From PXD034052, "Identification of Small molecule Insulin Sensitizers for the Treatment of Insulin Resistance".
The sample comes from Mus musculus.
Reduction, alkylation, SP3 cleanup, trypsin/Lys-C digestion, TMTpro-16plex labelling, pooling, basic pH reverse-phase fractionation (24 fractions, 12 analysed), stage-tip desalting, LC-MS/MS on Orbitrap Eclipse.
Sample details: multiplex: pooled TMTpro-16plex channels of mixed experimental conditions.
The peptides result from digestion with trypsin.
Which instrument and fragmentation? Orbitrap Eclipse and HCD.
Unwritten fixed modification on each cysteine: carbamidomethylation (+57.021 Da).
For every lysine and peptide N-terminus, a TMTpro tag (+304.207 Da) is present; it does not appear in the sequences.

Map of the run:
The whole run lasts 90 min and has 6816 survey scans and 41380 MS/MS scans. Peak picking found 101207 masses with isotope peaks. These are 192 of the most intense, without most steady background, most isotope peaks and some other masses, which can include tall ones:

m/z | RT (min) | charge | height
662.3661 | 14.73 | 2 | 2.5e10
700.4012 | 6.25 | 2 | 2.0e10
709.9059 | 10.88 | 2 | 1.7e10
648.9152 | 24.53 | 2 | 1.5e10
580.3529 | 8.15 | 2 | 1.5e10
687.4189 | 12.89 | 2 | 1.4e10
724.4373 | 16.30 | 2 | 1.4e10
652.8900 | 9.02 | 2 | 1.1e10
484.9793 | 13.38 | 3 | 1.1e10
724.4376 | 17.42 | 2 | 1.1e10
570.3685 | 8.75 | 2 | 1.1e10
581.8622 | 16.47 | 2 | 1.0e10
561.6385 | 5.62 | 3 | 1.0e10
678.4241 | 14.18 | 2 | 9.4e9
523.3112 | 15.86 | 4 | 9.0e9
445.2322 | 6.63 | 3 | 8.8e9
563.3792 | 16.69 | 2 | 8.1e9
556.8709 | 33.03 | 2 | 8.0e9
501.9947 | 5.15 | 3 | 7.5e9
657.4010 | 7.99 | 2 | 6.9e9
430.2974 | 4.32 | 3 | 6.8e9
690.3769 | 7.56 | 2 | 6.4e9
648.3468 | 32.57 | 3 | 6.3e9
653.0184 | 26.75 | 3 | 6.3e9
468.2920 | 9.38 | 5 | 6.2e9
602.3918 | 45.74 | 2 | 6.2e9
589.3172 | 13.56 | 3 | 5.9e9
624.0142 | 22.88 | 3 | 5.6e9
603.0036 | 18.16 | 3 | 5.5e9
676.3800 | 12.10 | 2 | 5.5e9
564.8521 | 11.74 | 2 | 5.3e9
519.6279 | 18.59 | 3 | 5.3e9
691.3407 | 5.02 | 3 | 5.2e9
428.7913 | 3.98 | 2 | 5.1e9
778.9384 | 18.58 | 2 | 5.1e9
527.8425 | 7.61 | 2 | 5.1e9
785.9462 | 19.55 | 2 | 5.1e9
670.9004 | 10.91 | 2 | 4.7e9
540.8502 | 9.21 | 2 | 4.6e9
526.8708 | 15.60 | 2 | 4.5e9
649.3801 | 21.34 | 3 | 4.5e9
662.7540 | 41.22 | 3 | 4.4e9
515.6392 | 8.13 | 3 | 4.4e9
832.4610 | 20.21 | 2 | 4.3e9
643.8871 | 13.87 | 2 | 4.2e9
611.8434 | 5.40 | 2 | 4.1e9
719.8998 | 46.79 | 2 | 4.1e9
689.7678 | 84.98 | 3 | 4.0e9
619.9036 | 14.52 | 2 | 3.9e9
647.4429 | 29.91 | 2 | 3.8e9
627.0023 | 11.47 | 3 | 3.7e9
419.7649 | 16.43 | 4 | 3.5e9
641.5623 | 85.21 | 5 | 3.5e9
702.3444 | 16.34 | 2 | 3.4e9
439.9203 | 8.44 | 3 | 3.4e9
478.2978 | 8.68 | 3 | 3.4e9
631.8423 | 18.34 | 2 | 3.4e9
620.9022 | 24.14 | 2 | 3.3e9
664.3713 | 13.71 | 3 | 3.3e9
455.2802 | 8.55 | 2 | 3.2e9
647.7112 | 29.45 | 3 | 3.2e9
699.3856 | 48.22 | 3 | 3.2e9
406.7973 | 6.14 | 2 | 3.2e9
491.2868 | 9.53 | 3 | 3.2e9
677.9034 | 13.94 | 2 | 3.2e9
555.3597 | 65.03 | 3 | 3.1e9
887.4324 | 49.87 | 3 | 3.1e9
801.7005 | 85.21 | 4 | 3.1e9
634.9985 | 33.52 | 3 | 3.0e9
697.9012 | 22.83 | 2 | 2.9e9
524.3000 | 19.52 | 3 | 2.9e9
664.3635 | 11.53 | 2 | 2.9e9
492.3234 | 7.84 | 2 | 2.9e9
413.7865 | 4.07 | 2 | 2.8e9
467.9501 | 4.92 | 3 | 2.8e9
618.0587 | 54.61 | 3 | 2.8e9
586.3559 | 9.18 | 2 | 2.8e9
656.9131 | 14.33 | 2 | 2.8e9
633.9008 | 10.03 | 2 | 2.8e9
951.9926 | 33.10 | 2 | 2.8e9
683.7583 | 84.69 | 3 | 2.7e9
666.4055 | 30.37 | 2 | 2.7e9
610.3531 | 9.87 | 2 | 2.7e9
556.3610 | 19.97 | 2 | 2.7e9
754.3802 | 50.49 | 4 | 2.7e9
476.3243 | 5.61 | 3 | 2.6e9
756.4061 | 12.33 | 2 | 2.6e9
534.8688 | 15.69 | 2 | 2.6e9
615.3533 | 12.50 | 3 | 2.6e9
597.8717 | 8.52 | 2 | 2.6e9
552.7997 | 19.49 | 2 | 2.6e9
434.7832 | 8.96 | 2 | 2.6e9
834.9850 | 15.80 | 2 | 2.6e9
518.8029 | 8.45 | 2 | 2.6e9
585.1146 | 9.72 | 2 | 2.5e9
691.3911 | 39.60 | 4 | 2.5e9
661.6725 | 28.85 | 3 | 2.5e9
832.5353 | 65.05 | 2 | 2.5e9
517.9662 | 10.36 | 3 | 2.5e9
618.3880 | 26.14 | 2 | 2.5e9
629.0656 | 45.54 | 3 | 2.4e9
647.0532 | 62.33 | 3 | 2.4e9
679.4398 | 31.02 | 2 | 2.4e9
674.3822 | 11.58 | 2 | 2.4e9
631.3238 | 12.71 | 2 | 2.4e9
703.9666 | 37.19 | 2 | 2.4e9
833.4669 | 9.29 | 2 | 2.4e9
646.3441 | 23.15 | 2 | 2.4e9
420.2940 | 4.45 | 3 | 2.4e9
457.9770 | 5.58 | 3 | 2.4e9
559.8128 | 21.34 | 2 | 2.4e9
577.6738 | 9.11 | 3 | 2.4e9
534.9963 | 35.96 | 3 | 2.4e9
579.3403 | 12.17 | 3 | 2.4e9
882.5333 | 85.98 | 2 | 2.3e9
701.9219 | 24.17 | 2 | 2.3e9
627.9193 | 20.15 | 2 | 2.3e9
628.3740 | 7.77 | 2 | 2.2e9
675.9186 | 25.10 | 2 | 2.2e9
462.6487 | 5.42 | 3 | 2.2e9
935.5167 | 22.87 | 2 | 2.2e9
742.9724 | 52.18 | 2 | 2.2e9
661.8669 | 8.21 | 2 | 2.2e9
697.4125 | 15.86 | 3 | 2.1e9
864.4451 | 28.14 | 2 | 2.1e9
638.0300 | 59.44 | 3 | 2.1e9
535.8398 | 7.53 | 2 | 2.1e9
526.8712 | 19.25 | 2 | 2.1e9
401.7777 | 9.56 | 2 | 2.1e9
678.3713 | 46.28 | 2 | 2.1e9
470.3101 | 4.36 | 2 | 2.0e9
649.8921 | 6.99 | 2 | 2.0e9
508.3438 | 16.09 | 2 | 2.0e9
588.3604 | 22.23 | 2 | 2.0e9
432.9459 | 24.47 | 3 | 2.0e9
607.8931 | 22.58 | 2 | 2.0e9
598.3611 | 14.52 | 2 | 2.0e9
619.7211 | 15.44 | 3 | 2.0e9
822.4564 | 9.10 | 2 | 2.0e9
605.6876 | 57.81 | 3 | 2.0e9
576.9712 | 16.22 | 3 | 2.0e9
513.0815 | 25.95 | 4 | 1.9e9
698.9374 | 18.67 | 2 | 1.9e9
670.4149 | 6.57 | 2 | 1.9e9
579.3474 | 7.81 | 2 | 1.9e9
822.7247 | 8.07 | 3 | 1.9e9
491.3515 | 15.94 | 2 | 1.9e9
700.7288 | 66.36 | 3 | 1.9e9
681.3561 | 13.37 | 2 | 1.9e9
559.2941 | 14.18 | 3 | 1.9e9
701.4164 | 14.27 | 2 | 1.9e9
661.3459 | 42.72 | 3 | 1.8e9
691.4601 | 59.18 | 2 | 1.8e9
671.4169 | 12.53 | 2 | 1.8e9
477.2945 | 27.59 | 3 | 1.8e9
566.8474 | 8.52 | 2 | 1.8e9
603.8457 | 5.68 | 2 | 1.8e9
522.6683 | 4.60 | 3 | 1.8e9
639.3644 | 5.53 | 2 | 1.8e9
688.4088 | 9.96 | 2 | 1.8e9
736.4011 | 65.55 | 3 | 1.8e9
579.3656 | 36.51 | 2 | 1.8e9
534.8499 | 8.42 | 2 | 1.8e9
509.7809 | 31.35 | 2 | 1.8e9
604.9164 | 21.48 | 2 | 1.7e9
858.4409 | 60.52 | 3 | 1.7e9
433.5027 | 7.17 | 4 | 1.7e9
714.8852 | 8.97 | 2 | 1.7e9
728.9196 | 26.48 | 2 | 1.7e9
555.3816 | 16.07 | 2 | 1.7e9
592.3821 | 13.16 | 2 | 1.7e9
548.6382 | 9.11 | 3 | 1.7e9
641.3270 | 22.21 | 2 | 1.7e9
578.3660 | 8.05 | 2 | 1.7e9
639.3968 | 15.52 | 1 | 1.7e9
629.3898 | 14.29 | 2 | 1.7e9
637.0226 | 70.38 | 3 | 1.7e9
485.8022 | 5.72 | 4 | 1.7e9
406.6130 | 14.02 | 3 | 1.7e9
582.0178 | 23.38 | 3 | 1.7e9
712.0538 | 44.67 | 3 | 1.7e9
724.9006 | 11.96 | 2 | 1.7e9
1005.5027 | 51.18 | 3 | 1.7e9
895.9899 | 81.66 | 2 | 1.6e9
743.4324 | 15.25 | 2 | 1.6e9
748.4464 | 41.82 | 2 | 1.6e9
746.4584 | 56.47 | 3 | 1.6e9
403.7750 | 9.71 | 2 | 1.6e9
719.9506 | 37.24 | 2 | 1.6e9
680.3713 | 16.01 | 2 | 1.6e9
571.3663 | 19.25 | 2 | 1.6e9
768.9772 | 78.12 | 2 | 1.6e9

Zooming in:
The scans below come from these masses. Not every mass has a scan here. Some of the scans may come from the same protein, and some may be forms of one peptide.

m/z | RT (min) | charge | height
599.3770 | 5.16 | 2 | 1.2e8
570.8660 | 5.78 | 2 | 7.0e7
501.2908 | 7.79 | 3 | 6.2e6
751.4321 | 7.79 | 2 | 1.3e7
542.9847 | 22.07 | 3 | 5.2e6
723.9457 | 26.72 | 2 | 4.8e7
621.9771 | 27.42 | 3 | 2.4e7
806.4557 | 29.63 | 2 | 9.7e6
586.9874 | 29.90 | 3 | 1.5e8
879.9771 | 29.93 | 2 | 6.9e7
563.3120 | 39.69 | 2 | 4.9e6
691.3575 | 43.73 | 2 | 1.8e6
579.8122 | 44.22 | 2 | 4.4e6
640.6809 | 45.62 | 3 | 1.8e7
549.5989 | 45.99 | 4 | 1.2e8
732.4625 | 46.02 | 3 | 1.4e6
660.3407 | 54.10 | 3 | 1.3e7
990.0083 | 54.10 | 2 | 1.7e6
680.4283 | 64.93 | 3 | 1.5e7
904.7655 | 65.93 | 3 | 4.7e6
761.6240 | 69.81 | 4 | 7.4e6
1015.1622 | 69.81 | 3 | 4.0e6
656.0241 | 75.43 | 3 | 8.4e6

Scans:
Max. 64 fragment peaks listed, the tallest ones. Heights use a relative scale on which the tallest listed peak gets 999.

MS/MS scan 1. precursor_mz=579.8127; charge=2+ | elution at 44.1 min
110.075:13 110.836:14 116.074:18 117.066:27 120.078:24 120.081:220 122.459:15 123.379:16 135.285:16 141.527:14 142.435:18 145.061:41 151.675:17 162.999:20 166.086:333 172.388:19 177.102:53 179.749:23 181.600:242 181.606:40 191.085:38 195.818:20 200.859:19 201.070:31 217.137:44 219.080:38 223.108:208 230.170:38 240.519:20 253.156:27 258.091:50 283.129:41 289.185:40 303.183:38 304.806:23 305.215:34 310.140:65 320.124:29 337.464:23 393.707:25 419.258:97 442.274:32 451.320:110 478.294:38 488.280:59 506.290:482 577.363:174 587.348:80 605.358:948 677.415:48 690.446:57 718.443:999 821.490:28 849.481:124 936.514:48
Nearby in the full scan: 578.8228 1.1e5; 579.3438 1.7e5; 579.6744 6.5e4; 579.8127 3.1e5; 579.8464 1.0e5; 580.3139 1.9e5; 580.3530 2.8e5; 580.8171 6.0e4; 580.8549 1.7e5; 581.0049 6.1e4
Best match: NSVLMSGF
Reliability: confident
Source protein: AMP deaminase 2 (Ampd2, Q9DBT5)
Ion assignments: y1 = 166.086 | y2 = 223.108 | y3 = 310.140 | b1 = 419.258 | b2 = 506.290 | b3 = 605.358 | b4 = 718.443 | b5 = 849.481 | b6 = 936.514 | b2-H2O = 488.280 | b3-H2O = 587.348 | a2 = 478.294 | a3 = 577.363 | a4 = 690.446 | a5 = 821.490 | int SG-CO = 117.066 | int SG = 145.061 | int MS-CO = 191.085 | int MS-H2O = 201.070 | int MS = 219.080 | imm(F) = 120.081 | intact tag = 305.215

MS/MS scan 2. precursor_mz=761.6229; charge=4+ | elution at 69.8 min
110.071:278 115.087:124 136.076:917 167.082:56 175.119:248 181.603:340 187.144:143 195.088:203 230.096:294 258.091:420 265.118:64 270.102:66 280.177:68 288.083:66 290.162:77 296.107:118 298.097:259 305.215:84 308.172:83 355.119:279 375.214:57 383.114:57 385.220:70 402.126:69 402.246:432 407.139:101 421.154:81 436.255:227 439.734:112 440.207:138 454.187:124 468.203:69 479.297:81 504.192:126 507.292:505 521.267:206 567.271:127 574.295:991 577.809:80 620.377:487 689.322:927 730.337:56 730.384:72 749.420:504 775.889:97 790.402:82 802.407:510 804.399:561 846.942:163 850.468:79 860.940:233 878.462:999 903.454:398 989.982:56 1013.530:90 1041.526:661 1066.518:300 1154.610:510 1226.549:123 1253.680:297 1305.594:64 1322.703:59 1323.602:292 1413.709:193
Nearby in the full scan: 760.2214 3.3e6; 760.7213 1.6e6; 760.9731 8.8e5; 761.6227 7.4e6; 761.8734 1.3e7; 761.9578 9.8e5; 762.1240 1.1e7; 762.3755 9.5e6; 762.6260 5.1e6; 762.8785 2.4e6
Best match: MALEEYLVCHGIPCYTLDGDNIR
Reliability: confident
Source protein: Bifunctional 3'-phosphoadenosine 5'-phosphosulfate synthase 1 (Papss1, Q60967)
Ion assignments: y1 = 175.119 | y3 = 402.246 | y5 = 574.295 | y6 = 689.322 | y7 = 802.407 | y8 = 903.454 | y9 = 1066.518 | y10 = 1226.549 | y11 = 1323.602 | b1 = 436.255 | b2 = 507.292 | b3 = 620.377 | b4 = 749.420 | b5 = 878.462 | b6 = 1041.526 | b7 = 1154.610 | b8 = 1253.680 | b9 = 1413.709 | b10 2+ = 775.889 | b11 2+ = 804.399 | b12 2+ = 860.940 | y3-NH3 = 385.220 | y11-H2O = 1305.594 | a2 = 479.297 | a5 = 850.468 | a6 = 1013.530 | int HG = 195.088 | int PC-CO = 230.096 | int PC = 258.091 | int YT = 265.118 | int CH-CO = 270.102 | int DGD = 288.083 | int CH = 298.097 | int HGI = 308.172 | int CHG = 355.119 | int DGDN = 402.126 | int PCY = 421.154 | int VCHG = 454.187 | int CHGI = 468.203 | imm(H) = 110.071 | imm(Y) = 136.076 | intact tag = 305.215

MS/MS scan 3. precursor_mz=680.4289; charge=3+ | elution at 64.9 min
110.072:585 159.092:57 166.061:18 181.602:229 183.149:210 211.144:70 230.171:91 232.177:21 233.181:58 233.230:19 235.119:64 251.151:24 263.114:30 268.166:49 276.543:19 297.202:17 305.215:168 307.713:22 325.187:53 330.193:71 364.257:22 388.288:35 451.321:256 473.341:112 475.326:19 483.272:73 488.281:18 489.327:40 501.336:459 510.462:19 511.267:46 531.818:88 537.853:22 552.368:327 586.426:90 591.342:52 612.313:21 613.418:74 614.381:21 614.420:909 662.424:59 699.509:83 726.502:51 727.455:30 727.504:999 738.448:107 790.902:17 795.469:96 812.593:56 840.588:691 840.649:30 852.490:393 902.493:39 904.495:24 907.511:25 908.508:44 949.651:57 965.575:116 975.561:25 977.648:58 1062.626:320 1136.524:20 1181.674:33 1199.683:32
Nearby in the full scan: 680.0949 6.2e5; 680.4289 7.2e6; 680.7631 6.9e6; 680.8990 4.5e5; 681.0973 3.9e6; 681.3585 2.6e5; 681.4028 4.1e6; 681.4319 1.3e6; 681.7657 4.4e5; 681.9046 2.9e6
Best match: PVLLLHPLGGWTK
Reliability: confident
Source protein: Bifunctional 3'-phosphoadenosine 5'-phosphosulfate synthase 1 (Papss1, Q60967) (or a close relative)
Ion assignments: y1 = 451.321 | y2 = 552.368 | y3 = 738.448 | y4 = 795.469 | y5 = 852.490 | y6 = 965.575 | y7 = 1062.626 | y7 2+ = 531.818 | y8 = 1199.683 | b2 = 501.336 | b3 = 614.420 | b4 = 727.504 | b5 = 840.588 | b6 = 977.648 | b6 2+ = 489.327 | b7 2+ = 537.853 | y8-H2O = 1181.674 | y8-H2O 2+ = 591.342 | a2 = 473.341 | a3 = 586.426 | a4 = 699.509 | a5 = 812.593 | a6 = 949.651 | int PL-CO = 183.149 | int PL = 211.144 | int HP = 235.119 | int LH = 251.151 | int PLG = 268.166 | int PLGG = 325.187 | int PLGGW = 511.267 | int PLGGWT = 612.313 | imm(H) = 110.072 | imm(W) = 159.092 | intact tag = 305.215

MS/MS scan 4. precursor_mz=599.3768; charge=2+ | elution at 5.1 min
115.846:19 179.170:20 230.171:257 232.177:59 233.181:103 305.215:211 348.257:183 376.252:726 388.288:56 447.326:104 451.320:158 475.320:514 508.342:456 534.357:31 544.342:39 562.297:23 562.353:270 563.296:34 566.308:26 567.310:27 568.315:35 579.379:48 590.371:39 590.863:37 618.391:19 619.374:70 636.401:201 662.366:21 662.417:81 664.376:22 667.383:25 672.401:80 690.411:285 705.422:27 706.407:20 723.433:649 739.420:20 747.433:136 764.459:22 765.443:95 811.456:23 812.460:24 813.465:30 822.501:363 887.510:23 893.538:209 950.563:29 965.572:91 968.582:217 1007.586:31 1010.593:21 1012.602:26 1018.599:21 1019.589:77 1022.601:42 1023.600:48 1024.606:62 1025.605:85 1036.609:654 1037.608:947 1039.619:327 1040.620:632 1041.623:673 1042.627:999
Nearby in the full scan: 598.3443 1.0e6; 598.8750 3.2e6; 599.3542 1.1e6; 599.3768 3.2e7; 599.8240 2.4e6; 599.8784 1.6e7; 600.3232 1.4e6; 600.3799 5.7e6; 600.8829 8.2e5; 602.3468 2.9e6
Best match: GLSGAGK
Reliability: confident
Source protein: Bifunctional 3'-phosphoadenosine 5'-phosphosulfate synthase 1 (Papss1, Q60967) (or a close relative)
Ion assignments: y1 = 451.320 | y2 = 508.342 | y3 = 579.379 | y4 = 636.401 | y5 = 723.433 | b2 = 475.320 | b3 = 562.353 | b4 = 619.374 | b5 = 690.411 | b6 = 747.433 | y4-H2O = 618.391 | y5-H2O = 705.422 | y5-NH3 = 706.407 | b3-H2O = 544.342 | b5-H2O = 672.401 | a2 = 447.326 | a3 = 534.357 | a5 = 662.417 | precursor-H2O 2+ = 590.371 | precursor-NH3 2+ = 590.863 | intact tag = 305.215

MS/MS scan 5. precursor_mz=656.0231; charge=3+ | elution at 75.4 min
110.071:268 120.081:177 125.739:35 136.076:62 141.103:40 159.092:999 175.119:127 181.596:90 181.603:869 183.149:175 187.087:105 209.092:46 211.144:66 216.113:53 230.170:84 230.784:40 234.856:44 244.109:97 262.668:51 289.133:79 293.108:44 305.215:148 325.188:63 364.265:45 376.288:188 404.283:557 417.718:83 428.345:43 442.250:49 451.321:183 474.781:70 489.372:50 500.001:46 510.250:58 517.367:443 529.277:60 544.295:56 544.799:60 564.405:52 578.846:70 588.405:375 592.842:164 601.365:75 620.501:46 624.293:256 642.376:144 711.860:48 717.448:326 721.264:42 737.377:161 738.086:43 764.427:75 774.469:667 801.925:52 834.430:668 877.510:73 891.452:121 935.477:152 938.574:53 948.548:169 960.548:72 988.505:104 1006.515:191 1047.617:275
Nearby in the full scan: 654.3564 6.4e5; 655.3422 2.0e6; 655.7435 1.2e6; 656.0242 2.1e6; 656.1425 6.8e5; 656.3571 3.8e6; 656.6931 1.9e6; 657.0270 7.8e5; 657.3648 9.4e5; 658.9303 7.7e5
Best match: VLAEGWATPLNGFMR
Reliability: confident
Source protein: Bifunctional 3'-phosphoadenosine 5'-phosphosulfate synthase 1 (Papss1, Q60967)
Ion assignments: y1 = 175.119 | y4 = 510.250 | y5 = 624.293 | y6 = 737.377 | y7 = 834.430 | y7 2+ = 417.718 | y8 = 935.477 | y9 = 1006.515 | b1 = 404.283 | b2 = 517.367 | b3 = 588.405 | b4 = 717.448 | b5 = 774.469 | b6 = 960.548 | y2-NH3 = 289.133 | y9-H2O = 988.505 | a1 = 376.288 | a2 = 489.372 | int PL-CO = 183.149 | int PL = 211.144 | int GW-CO = 216.113 | int GW = 244.109 | int PLN = 325.188 | int PLNGF = 529.277 | imm(F) = 120.081 | imm(W) = 159.092 | intact tag = 305.215

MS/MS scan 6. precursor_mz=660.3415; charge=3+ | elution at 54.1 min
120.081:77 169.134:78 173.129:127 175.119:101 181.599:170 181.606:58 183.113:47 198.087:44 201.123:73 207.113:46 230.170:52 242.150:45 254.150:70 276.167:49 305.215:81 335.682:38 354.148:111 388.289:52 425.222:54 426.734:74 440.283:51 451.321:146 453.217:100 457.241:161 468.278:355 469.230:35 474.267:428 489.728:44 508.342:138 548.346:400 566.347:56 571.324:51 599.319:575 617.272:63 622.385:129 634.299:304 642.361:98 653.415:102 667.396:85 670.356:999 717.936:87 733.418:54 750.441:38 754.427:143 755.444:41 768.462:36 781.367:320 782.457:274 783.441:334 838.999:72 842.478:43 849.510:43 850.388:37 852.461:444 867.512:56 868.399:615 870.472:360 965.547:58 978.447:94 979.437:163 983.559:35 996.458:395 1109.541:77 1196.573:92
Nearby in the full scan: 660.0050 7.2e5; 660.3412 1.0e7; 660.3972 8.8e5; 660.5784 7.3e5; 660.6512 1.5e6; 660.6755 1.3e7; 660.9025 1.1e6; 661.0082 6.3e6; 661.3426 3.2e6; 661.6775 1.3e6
Best match: YMALSLQSFCPTTR
Reliability: confident
Source protein: AMP deaminase 2 (Ampd2, Q9DBT5)
Ion assignments: y1 = 175.119 | y2 = 276.167 | y4 = 474.267 | y5 = 634.299 | y6 = 781.367 | y7 = 868.399 | y8 = 996.458 | y9 = 1109.541 | y10 = 1196.573 | b1 = 468.278 | b2 = 599.319 | b3 = 670.356 | b4 = 783.441 | b5 = 870.472 | b6 = 983.559 | y4-NH3 = 457.241 | y5-NH3 = 617.272 | y7-H2O = 850.388 | y8-H2O = 978.447 | y8-NH3 = 979.437 | y8-H2O 2+ = 489.728 | b5-H2O = 852.461 | b6-H2O = 965.547 | a1 = 440.283 | a2 = 571.324 | a3 = 642.361 | a4 = 755.444 | a5 = 842.478 | int LS-CO = 173.129 | int LS-H2O = 183.113 | int LS = 201.123 | int LQ = 242.150 | imm(F) = 120.081 | intact tag = 305.215

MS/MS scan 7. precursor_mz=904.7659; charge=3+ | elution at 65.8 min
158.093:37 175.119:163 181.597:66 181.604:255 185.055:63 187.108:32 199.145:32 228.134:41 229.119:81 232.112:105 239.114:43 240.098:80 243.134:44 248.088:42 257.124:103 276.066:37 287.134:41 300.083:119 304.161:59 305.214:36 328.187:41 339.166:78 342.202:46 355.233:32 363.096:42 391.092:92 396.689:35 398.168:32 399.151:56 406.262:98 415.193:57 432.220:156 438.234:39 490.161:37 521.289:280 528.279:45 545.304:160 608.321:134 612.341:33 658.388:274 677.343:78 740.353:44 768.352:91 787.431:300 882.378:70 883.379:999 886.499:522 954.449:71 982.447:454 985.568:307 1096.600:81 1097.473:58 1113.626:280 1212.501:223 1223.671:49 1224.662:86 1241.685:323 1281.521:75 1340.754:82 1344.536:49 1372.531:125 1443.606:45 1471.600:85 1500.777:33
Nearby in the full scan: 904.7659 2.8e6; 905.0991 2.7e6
Best match: TDSCDVN[Deamidated]DCVQQVVELLQER
Reliability: confident
Source protein: Bifunctional 3'-phosphoadenosine 5'-phosphosulfate synthase 1 (Papss1, Q60967)
Ion assignments: y1 = 175.119 | y2 = 304.161 | y3 = 432.220 | y4 = 545.304 | y5 = 658.388 | y6 = 787.431 | y7 = 886.499 | y8 = 985.568 | y9 = 1113.626 | y10 = 1241.685 | y11 = 1340.754 | y12 = 1500.777 | b1 = 406.262 | b2 = 521.289 | b3 = 608.321 | b4 = 768.352 | b5 = 883.379 | b6 = 982.447 | b7 = 1097.473 | b8 = 1212.501 | b9 = 1372.531 | b10 = 1471.600 | y1-NH3 = 158.093 | y2-NH3 = 287.134 | y3-NH3 = 415.193 | y4-NH3 = 528.279 | y9-NH3 = 1096.600 | y10-H2O = 1223.671 | y10-NH3 = 1224.662 | y10-H2O 2+ = 612.341 | a4 = 740.353 | a6 = 954.449 | a9 = 1344.536 | a10 = 1443.606 | int VV = 199.145 | int VQ = 228.134 | int VE = 229.119 | int EL = 243.134 | int QQ = 257.124 | int CD = 276.066 | int VVE = 328.187 | int VEL = 342.202 | int LLQ = 355.233 | int DSC = 363.096 | int N[Deamidated]DC = 391.092 | int CDVN[Deamidated] = 490.161 | intact tag = 305.214

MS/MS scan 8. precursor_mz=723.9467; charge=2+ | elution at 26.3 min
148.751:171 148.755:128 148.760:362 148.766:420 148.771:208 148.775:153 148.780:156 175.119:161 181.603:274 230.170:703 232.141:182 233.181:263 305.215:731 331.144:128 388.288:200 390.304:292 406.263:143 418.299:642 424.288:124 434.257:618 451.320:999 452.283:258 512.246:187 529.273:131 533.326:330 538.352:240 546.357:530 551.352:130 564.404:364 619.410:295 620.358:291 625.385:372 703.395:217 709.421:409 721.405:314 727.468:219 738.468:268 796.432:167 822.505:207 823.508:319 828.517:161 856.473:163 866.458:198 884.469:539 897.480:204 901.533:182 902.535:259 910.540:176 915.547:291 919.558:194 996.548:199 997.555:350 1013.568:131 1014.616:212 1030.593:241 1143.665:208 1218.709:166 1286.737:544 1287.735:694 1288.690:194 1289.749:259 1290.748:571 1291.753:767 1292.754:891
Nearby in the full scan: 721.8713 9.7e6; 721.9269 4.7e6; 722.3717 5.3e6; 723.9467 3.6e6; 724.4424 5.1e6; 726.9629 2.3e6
Best match: LQYLSSK
Reliability: confident
Source protein: AMP deaminase 2 (Ampd2, Q9DBT5)
Ion assignments: y1 = 451.320 | y2 = 538.352 | y3 = 625.385 | y4 = 738.468 | y5 = 901.533 | b1 = 418.299 | b2 = 546.357 | b3 = 709.421 | b4 = 822.505 | a1 = 390.304 | intact tag = 305.215

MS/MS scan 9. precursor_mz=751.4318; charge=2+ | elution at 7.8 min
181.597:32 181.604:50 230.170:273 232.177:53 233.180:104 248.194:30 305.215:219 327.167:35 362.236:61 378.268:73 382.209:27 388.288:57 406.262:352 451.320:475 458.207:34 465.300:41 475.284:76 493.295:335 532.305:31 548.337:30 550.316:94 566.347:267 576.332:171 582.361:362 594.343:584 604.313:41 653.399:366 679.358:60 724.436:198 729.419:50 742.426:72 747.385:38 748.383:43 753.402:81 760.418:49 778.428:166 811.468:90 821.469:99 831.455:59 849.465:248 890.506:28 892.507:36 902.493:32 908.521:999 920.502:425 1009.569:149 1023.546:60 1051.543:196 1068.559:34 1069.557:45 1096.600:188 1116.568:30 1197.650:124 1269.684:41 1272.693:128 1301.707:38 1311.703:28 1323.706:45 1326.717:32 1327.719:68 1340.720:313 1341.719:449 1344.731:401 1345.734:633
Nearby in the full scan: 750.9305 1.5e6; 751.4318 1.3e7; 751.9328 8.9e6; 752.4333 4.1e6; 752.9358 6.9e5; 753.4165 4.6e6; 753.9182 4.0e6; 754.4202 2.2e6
Best match: TSTPSAAMK
Reliability: confident
Source protein: StAR-related lipid transfer protein 5 (Stard5, Q9EPQ7)
Ion assignments: y1 = 451.320 | y2 = 582.361 | y3 = 653.399 | y4 = 724.436 | y5 = 811.468 | y6 = 908.521 | y7 = 1009.569 | y8 = 1096.600 | b1 = 406.262 | b2 = 493.295 | b3 = 594.343 | b5 = 778.428 | b6 = 849.465 | b7 = 920.502 | b8 = 1051.543 | y6-H2O = 890.506 | b2-H2O = 475.284 | b3-H2O = 576.332 | b5-H2O = 760.418 | b6-H2O = 831.455 | b7-H2O = 902.493 | a1 = 378.268 | a2 = 465.300 | a3 = 566.347 | a6 = 821.469 | a7 = 892.507 | a8 = 1023.546 | precursor-H2O 2+ = 742.426 | int PSAA = 327.167 | int PSAAM = 458.207 | intact tag = 305.215

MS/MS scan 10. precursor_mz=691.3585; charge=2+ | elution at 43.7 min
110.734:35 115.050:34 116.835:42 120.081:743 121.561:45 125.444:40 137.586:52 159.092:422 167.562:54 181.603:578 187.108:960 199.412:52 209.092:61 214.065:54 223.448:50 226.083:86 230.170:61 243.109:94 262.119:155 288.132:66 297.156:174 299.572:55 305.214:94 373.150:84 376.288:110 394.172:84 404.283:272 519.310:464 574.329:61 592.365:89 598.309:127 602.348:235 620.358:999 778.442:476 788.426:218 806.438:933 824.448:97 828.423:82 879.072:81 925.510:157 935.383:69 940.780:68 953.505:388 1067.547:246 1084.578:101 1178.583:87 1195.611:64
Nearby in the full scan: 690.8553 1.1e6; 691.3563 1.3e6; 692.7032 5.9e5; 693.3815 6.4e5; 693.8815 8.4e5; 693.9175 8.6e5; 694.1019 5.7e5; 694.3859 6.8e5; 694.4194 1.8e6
Best match: VDTWFNQPA
Reliability: confident
Source protein: 60S ribosomal protein L13 (Rpl13, Q5RKP3)
Ion assignments: y2 = 187.108 | b1 = 404.283 | b2 = 519.310 | b3 = 620.358 | b4 = 806.438 | b5 = 953.505 | b6 = 1067.547 | b7 = 1195.611 | y3-H2O = 297.156 | b3-H2O = 602.348 | b4-H2O = 788.426 | b7-NH3 = 1178.583 | a1 = 376.288 | a3 = 592.365 | a4 = 778.442 | a5 = 925.510 | int NQ = 243.109 | int FN = 262.119 | int TW = 288.132 | imm(F) = 120.081 | imm(W) = 159.092 | intact tag = 305.214

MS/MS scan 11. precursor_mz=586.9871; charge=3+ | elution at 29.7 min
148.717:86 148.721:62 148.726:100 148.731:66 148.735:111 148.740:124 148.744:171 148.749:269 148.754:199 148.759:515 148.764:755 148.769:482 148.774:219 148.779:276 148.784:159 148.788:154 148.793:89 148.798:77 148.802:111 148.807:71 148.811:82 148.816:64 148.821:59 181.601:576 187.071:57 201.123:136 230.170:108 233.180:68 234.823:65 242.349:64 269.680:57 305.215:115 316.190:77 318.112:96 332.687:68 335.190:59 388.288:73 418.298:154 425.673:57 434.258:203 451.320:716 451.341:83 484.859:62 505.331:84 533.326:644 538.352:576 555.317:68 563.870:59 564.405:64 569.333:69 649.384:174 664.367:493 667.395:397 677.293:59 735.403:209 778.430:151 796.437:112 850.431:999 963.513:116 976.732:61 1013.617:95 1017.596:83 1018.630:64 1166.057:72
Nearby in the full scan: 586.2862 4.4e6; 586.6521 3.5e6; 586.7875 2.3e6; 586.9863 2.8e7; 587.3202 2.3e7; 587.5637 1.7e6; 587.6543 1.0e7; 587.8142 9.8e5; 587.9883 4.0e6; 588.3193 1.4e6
Best match: EVMADLEESK
Reliability: confident
Source protein: AMP deaminase 2 (Ampd2, Q9DBT5)
Ion assignments: y1 = 451.320 | y2 = 538.352 | y2 2+ = 269.680 | y3 = 667.395 | y4 = 796.437 | b1 = 434.258 | b2 = 533.326 | b3 = 664.367 | b4 = 735.403 | b5 = 850.431 | b6 = 963.513 | y3-H2O = 649.384 | y4-H2O = 778.430 | a2 = 505.331 | int AD = 187.071 | int MAD = 318.112 | intact tag = 305.215

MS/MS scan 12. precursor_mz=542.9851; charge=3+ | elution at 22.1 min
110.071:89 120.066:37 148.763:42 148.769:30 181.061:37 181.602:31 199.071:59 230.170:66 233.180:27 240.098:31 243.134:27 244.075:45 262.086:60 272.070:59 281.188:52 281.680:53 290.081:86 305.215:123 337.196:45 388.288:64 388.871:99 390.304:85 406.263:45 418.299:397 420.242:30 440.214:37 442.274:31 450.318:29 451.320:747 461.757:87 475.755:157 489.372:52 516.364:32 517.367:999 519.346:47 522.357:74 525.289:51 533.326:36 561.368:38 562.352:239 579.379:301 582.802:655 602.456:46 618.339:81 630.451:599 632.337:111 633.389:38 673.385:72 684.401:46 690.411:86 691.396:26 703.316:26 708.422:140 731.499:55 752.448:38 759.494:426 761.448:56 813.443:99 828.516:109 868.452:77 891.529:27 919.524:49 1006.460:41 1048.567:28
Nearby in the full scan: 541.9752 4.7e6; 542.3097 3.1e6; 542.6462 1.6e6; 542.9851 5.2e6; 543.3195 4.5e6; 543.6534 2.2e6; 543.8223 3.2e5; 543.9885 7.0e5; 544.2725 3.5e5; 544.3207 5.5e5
Best match: LVIECEQK
Reliability: confident
Source protein: GA-binding protein alpha chain (Gabpa, Q00422)
Ion assignments: y1 = 451.320 | y2 = 579.379 | y3 = 708.422 | y4 = 868.452 | b1 = 418.299 | b2 = 517.367 | b3 = 630.451 | b4 = 759.494 | b5 = 919.524 | b6 = 1048.567 | y2-H2O = 561.368 | y2-NH3 = 562.352 | y2-NH3 2+ = 281.680 | y3-H2O = 690.411 | y3-NH3 = 691.396 | a1 = 390.304 | a2 = 489.372 | a3 = 602.456 | a4 = 731.499 | a5 = 891.529 | int IE = 243.134 | int EC-CO = 262.086 | int EC-H2O = 272.070 | int EC = 290.081 | intact tag = 305.215

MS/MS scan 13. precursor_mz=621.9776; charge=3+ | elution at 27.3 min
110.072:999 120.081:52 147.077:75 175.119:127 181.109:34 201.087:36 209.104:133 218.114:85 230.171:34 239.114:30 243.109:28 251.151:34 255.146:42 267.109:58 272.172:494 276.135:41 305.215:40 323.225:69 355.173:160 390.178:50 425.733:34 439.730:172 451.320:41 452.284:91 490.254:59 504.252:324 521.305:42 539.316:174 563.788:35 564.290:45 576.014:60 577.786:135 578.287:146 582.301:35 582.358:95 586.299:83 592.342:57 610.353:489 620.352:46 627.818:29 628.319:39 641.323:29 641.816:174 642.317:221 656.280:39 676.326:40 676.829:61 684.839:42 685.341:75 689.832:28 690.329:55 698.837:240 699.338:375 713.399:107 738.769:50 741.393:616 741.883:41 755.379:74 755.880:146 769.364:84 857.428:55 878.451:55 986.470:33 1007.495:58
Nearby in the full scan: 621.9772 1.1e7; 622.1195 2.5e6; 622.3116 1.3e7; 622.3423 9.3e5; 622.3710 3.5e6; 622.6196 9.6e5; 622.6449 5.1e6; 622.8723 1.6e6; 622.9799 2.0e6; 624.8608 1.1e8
Best match: FSAMHEFQNLHAQ
Reliability: confident
Source protein: Glycogen [starch] synthase, muscle (Gys1, Q9Z1E4)
Ion assignments: y1 = 147.077 | y2 = 218.114 | y3 = 355.173 | y5 = 582.301 | y7 = 857.428 | y8 = 986.470 | b1 = 452.284 | b2 = 539.316 | b3 = 610.353 | b4 = 741.393 | b5 = 878.451 | b5 2+ = 439.730 | b6 = 1007.495 | b6 2+ = 504.252 | b7 2+ = 577.786 | b8 2+ = 641.816 | b9 2+ = 698.837 | b10 2+ = 755.379 | y2-NH3 = 201.087 | b2-H2O = 521.305 | b3-H2O = 592.342 | b9-H2O 2+ = 689.832 | b9-NH3 2+ = 690.329 | a3 = 582.358 | a4 = 713.399 | int HA-CO = 181.109 | int HA = 209.104 | int HE-CO = 239.114 | int QN = 243.109 | int LH = 251.151 | int HE = 267.109 | int FQ = 276.135 | int FQN = 390.178 | imm(H) = 110.072 | imm(F) = 120.081 | intact tag = 305.215 | b7 2+ M+1 = 578.287 | b8 2+ M+1 = 642.317 | b9 2+ M+1 = 699.338

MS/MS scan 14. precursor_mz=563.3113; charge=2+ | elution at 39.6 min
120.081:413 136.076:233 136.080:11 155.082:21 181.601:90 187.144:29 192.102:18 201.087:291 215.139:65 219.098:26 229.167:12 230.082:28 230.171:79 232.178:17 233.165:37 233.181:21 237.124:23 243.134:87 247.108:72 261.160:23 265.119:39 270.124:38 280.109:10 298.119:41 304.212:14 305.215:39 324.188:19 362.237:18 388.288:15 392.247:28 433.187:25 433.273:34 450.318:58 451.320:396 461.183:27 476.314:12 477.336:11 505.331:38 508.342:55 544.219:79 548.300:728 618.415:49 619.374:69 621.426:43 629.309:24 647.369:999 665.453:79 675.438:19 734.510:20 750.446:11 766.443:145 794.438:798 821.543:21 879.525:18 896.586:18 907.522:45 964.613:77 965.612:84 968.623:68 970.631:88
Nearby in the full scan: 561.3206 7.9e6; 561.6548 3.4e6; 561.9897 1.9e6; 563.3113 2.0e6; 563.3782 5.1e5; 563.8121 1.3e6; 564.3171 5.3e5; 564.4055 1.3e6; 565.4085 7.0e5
Best match: GADVFLEA
Reliability: confident
Source protein: Glycogen [starch] synthase, muscle (Gys1, Q9Z1E4)
Ion assignments: y2 = 219.098 | b1 = 362.237 | b2 = 433.273 | b3 = 548.300 | b4 = 647.369 | b5 = 794.438 | b6 = 907.522 | y2-H2O = 201.087 | a4 = 619.374 | a5 = 766.443 | a6 = 879.525 | int LE-CO = 215.139 | int FL-CO = 233.165 | int LE = 243.134 | int FL = 261.160 | imm(F) = 120.081 | intact tag = 305.215

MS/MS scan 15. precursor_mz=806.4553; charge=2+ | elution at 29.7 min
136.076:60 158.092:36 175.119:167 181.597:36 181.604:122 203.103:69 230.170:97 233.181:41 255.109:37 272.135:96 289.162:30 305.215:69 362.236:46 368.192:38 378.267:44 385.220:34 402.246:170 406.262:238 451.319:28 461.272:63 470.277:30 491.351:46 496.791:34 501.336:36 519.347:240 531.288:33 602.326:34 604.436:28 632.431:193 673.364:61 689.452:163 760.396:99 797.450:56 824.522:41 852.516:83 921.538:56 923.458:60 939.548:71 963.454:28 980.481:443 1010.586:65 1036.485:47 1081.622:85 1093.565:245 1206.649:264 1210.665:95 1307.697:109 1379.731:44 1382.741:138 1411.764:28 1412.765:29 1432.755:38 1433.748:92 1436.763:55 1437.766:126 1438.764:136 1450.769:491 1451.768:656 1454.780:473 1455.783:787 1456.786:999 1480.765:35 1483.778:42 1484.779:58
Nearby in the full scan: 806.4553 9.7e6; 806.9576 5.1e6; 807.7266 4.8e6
Best match: TLIGYSAAELNR
Reliability: confident
Source protein: GA-binding protein alpha chain (Gabpa, Q00422)
Ion assignments: y1 = 175.119 | y2 = 289.162 | y3 = 402.246 | y4 = 531.288 | y5 = 602.326 | y6 = 673.364 | y7 = 760.396 | y8 = 923.458 | y9 = 980.481 | y10 = 1093.565 | y11 = 1206.649 | b1 = 406.262 | b2 = 519.347 | b3 = 632.431 | b4 = 689.452 | b5 = 852.516 | b6 = 939.548 | b7 = 1010.586 | b8 = 1081.622 | b9 = 1210.665 | y1-NH3 = 158.092 | y2-NH3 = 272.135 | y3-NH3 = 385.220 | y9-NH3 = 963.454 | b2-H2O = 501.336 | b6-H2O = 921.538 | a1 = 378.267 | a2 = 491.351 | a3 = 604.436 | a5 = 824.522 | precursor-H2O 2+ = 797.450 | imm(Y) = 136.076 | intact tag = 305.215

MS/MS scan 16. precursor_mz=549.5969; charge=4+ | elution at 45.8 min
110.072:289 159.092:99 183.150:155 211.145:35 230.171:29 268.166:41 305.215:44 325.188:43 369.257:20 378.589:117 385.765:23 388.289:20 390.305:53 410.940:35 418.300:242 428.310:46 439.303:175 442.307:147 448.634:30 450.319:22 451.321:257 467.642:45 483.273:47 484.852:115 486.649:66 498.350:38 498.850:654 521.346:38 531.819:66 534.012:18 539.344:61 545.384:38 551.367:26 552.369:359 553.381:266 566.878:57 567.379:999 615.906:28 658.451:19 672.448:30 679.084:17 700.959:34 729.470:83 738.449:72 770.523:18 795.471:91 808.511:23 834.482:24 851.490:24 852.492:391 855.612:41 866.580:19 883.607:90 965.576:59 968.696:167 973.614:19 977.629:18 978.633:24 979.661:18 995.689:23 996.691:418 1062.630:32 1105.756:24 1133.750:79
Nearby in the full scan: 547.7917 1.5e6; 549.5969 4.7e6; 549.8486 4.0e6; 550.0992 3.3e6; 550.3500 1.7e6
Compared with scan 3, this peptide measures about 156.09 Da heavier. Shared peaks include scan 3's y1, y2, y3, y4, y5, y6, y7 and y7 2+. Moved by the same mass, divided by the ion's charge: that scan's b3 to 770.523 (b4 here), b4 to 883.607 (b5 here), b5 to 996.691 (b6 here), b6 to 1133.750 (b7 here), b6 2+ to 567.379 (b7 2+ here).
Best match: RPVLLLHPLGGWTK
Reliability: confident
Source protein: Bifunctional 3'-phosphoadenosine 5'-phosphosulfate synthase 1 (Papss1, Q60967)
Ion assignments: y1 = 451.321 | y2 = 552.369 | y3 = 738.449 | y4 = 795.471 | y5 = 852.492 | y6 = 965.576 | y7 = 1062.630 | y7 2+ = 531.819 | b4 = 770.523 | b4 2+ = 385.765 | b5 = 883.607 | b5 2+ = 442.307 | b6 = 996.691 | b6 2+ = 498.850 | b7 = 1133.750 | b7 2+ = 567.379 | b7 3+ = 378.589 | b8 2+ = 615.906 | b8 3+ = 410.940 | b9 2+ = 672.448 | b9 3+ = 448.634 | b10 2+ = 700.959 | b10 3+ = 467.642 | b11 2+ = 729.470 | b11 3+ = 486.649 | y5-H2O = 834.482 | b5-NH3 = 866.580 | b6-NH3 = 979.661 | a5 = 855.612 | a6 = 968.696 | a7 = 1105.756 | int PL-CO = 183.150 | int PL = 211.145 | int PLG = 268.166 | int PLGG = 325.188 | imm(H) = 110.072 | imm(W) = 159.092 | intact tag = 305.215

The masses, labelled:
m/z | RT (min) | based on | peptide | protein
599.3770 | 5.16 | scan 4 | GLSGAGK | Papss1 (or a close relative)
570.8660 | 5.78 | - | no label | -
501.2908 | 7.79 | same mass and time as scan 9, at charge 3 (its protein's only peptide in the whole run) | TSTPSAAMK | Stard5 (rests on one peptide)
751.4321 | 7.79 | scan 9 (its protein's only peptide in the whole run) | TSTPSAAMK | Stard5 (rests on one peptide)
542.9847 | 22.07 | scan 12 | LVIECEQK | Gabpa
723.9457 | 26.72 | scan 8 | LQYLSSK | Ampd2
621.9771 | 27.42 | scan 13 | FSAMHEFQNLHAQ | Gys1
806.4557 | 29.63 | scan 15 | TLIGYSAAELNR | Gabpa
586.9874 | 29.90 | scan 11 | EVMADLEESK | Ampd2
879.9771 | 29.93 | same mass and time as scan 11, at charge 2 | EVMADLEESK | Ampd2
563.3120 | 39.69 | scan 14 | GADVFLEA | Gys1
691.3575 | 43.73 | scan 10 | VDTWFNQPA | Rpl13
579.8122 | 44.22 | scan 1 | NSVLMSGF | Ampd2
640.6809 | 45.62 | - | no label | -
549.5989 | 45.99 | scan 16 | RPVLLLHPLGGWTK | Papss1
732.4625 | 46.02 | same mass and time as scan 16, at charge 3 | RPVLLLHPLGGWTK | Papss1
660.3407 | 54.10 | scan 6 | YMALSLQSFCPTTR | Ampd2
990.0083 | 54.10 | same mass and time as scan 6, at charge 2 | YMALSLQSFCPTTR | Ampd2
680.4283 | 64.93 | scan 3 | PVLLLHPLGGWTK | Papss1 (or a close relative)
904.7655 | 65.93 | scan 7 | TDSCDVN[Deamidated]DCVQQVVELLQER | Papss1
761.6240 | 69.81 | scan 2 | MALEEYLVCHGIPCYTLDGDNIR | Papss1
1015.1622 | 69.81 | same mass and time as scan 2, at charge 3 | MALEEYLVCHGIPCYTLDGDNIR | Papss1
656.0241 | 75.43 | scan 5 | VLAEGWATPLNGFMR | Papss1

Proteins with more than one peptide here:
- Scans 1, 6, 8 and 11: 4 peptides of AMP deaminase 2 (Ampd2, Q9DBT5). These scans cover residues 200-213, 325-331, 470-479 and 746-753 of its 824 residues.
- Scans 2, 3, 4, 5, 7 and 16: 6 peptides of Bifunctional 3'-phosphoadenosine 5'-phosphosulfate synthase 1 (Papss1, Q60967). These scans cover residues 59-65, 70-92, 204-223, 269-283 and 446-459 of its 624 residues. 2 of the peptides could also come from a close relative.
- Scans 12 and 15: 2 peptides of GA-binding protein alpha chain (Gabpa, Q00422). These scans cover residues 405-424 of its 454 residues.
- Scans 13 and 14: 2 peptides of Glycogen [starch] synthase, muscle (Gys1, Q9Z1E4). These scans cover residues 287-299 and 338-345 of its 738 residues.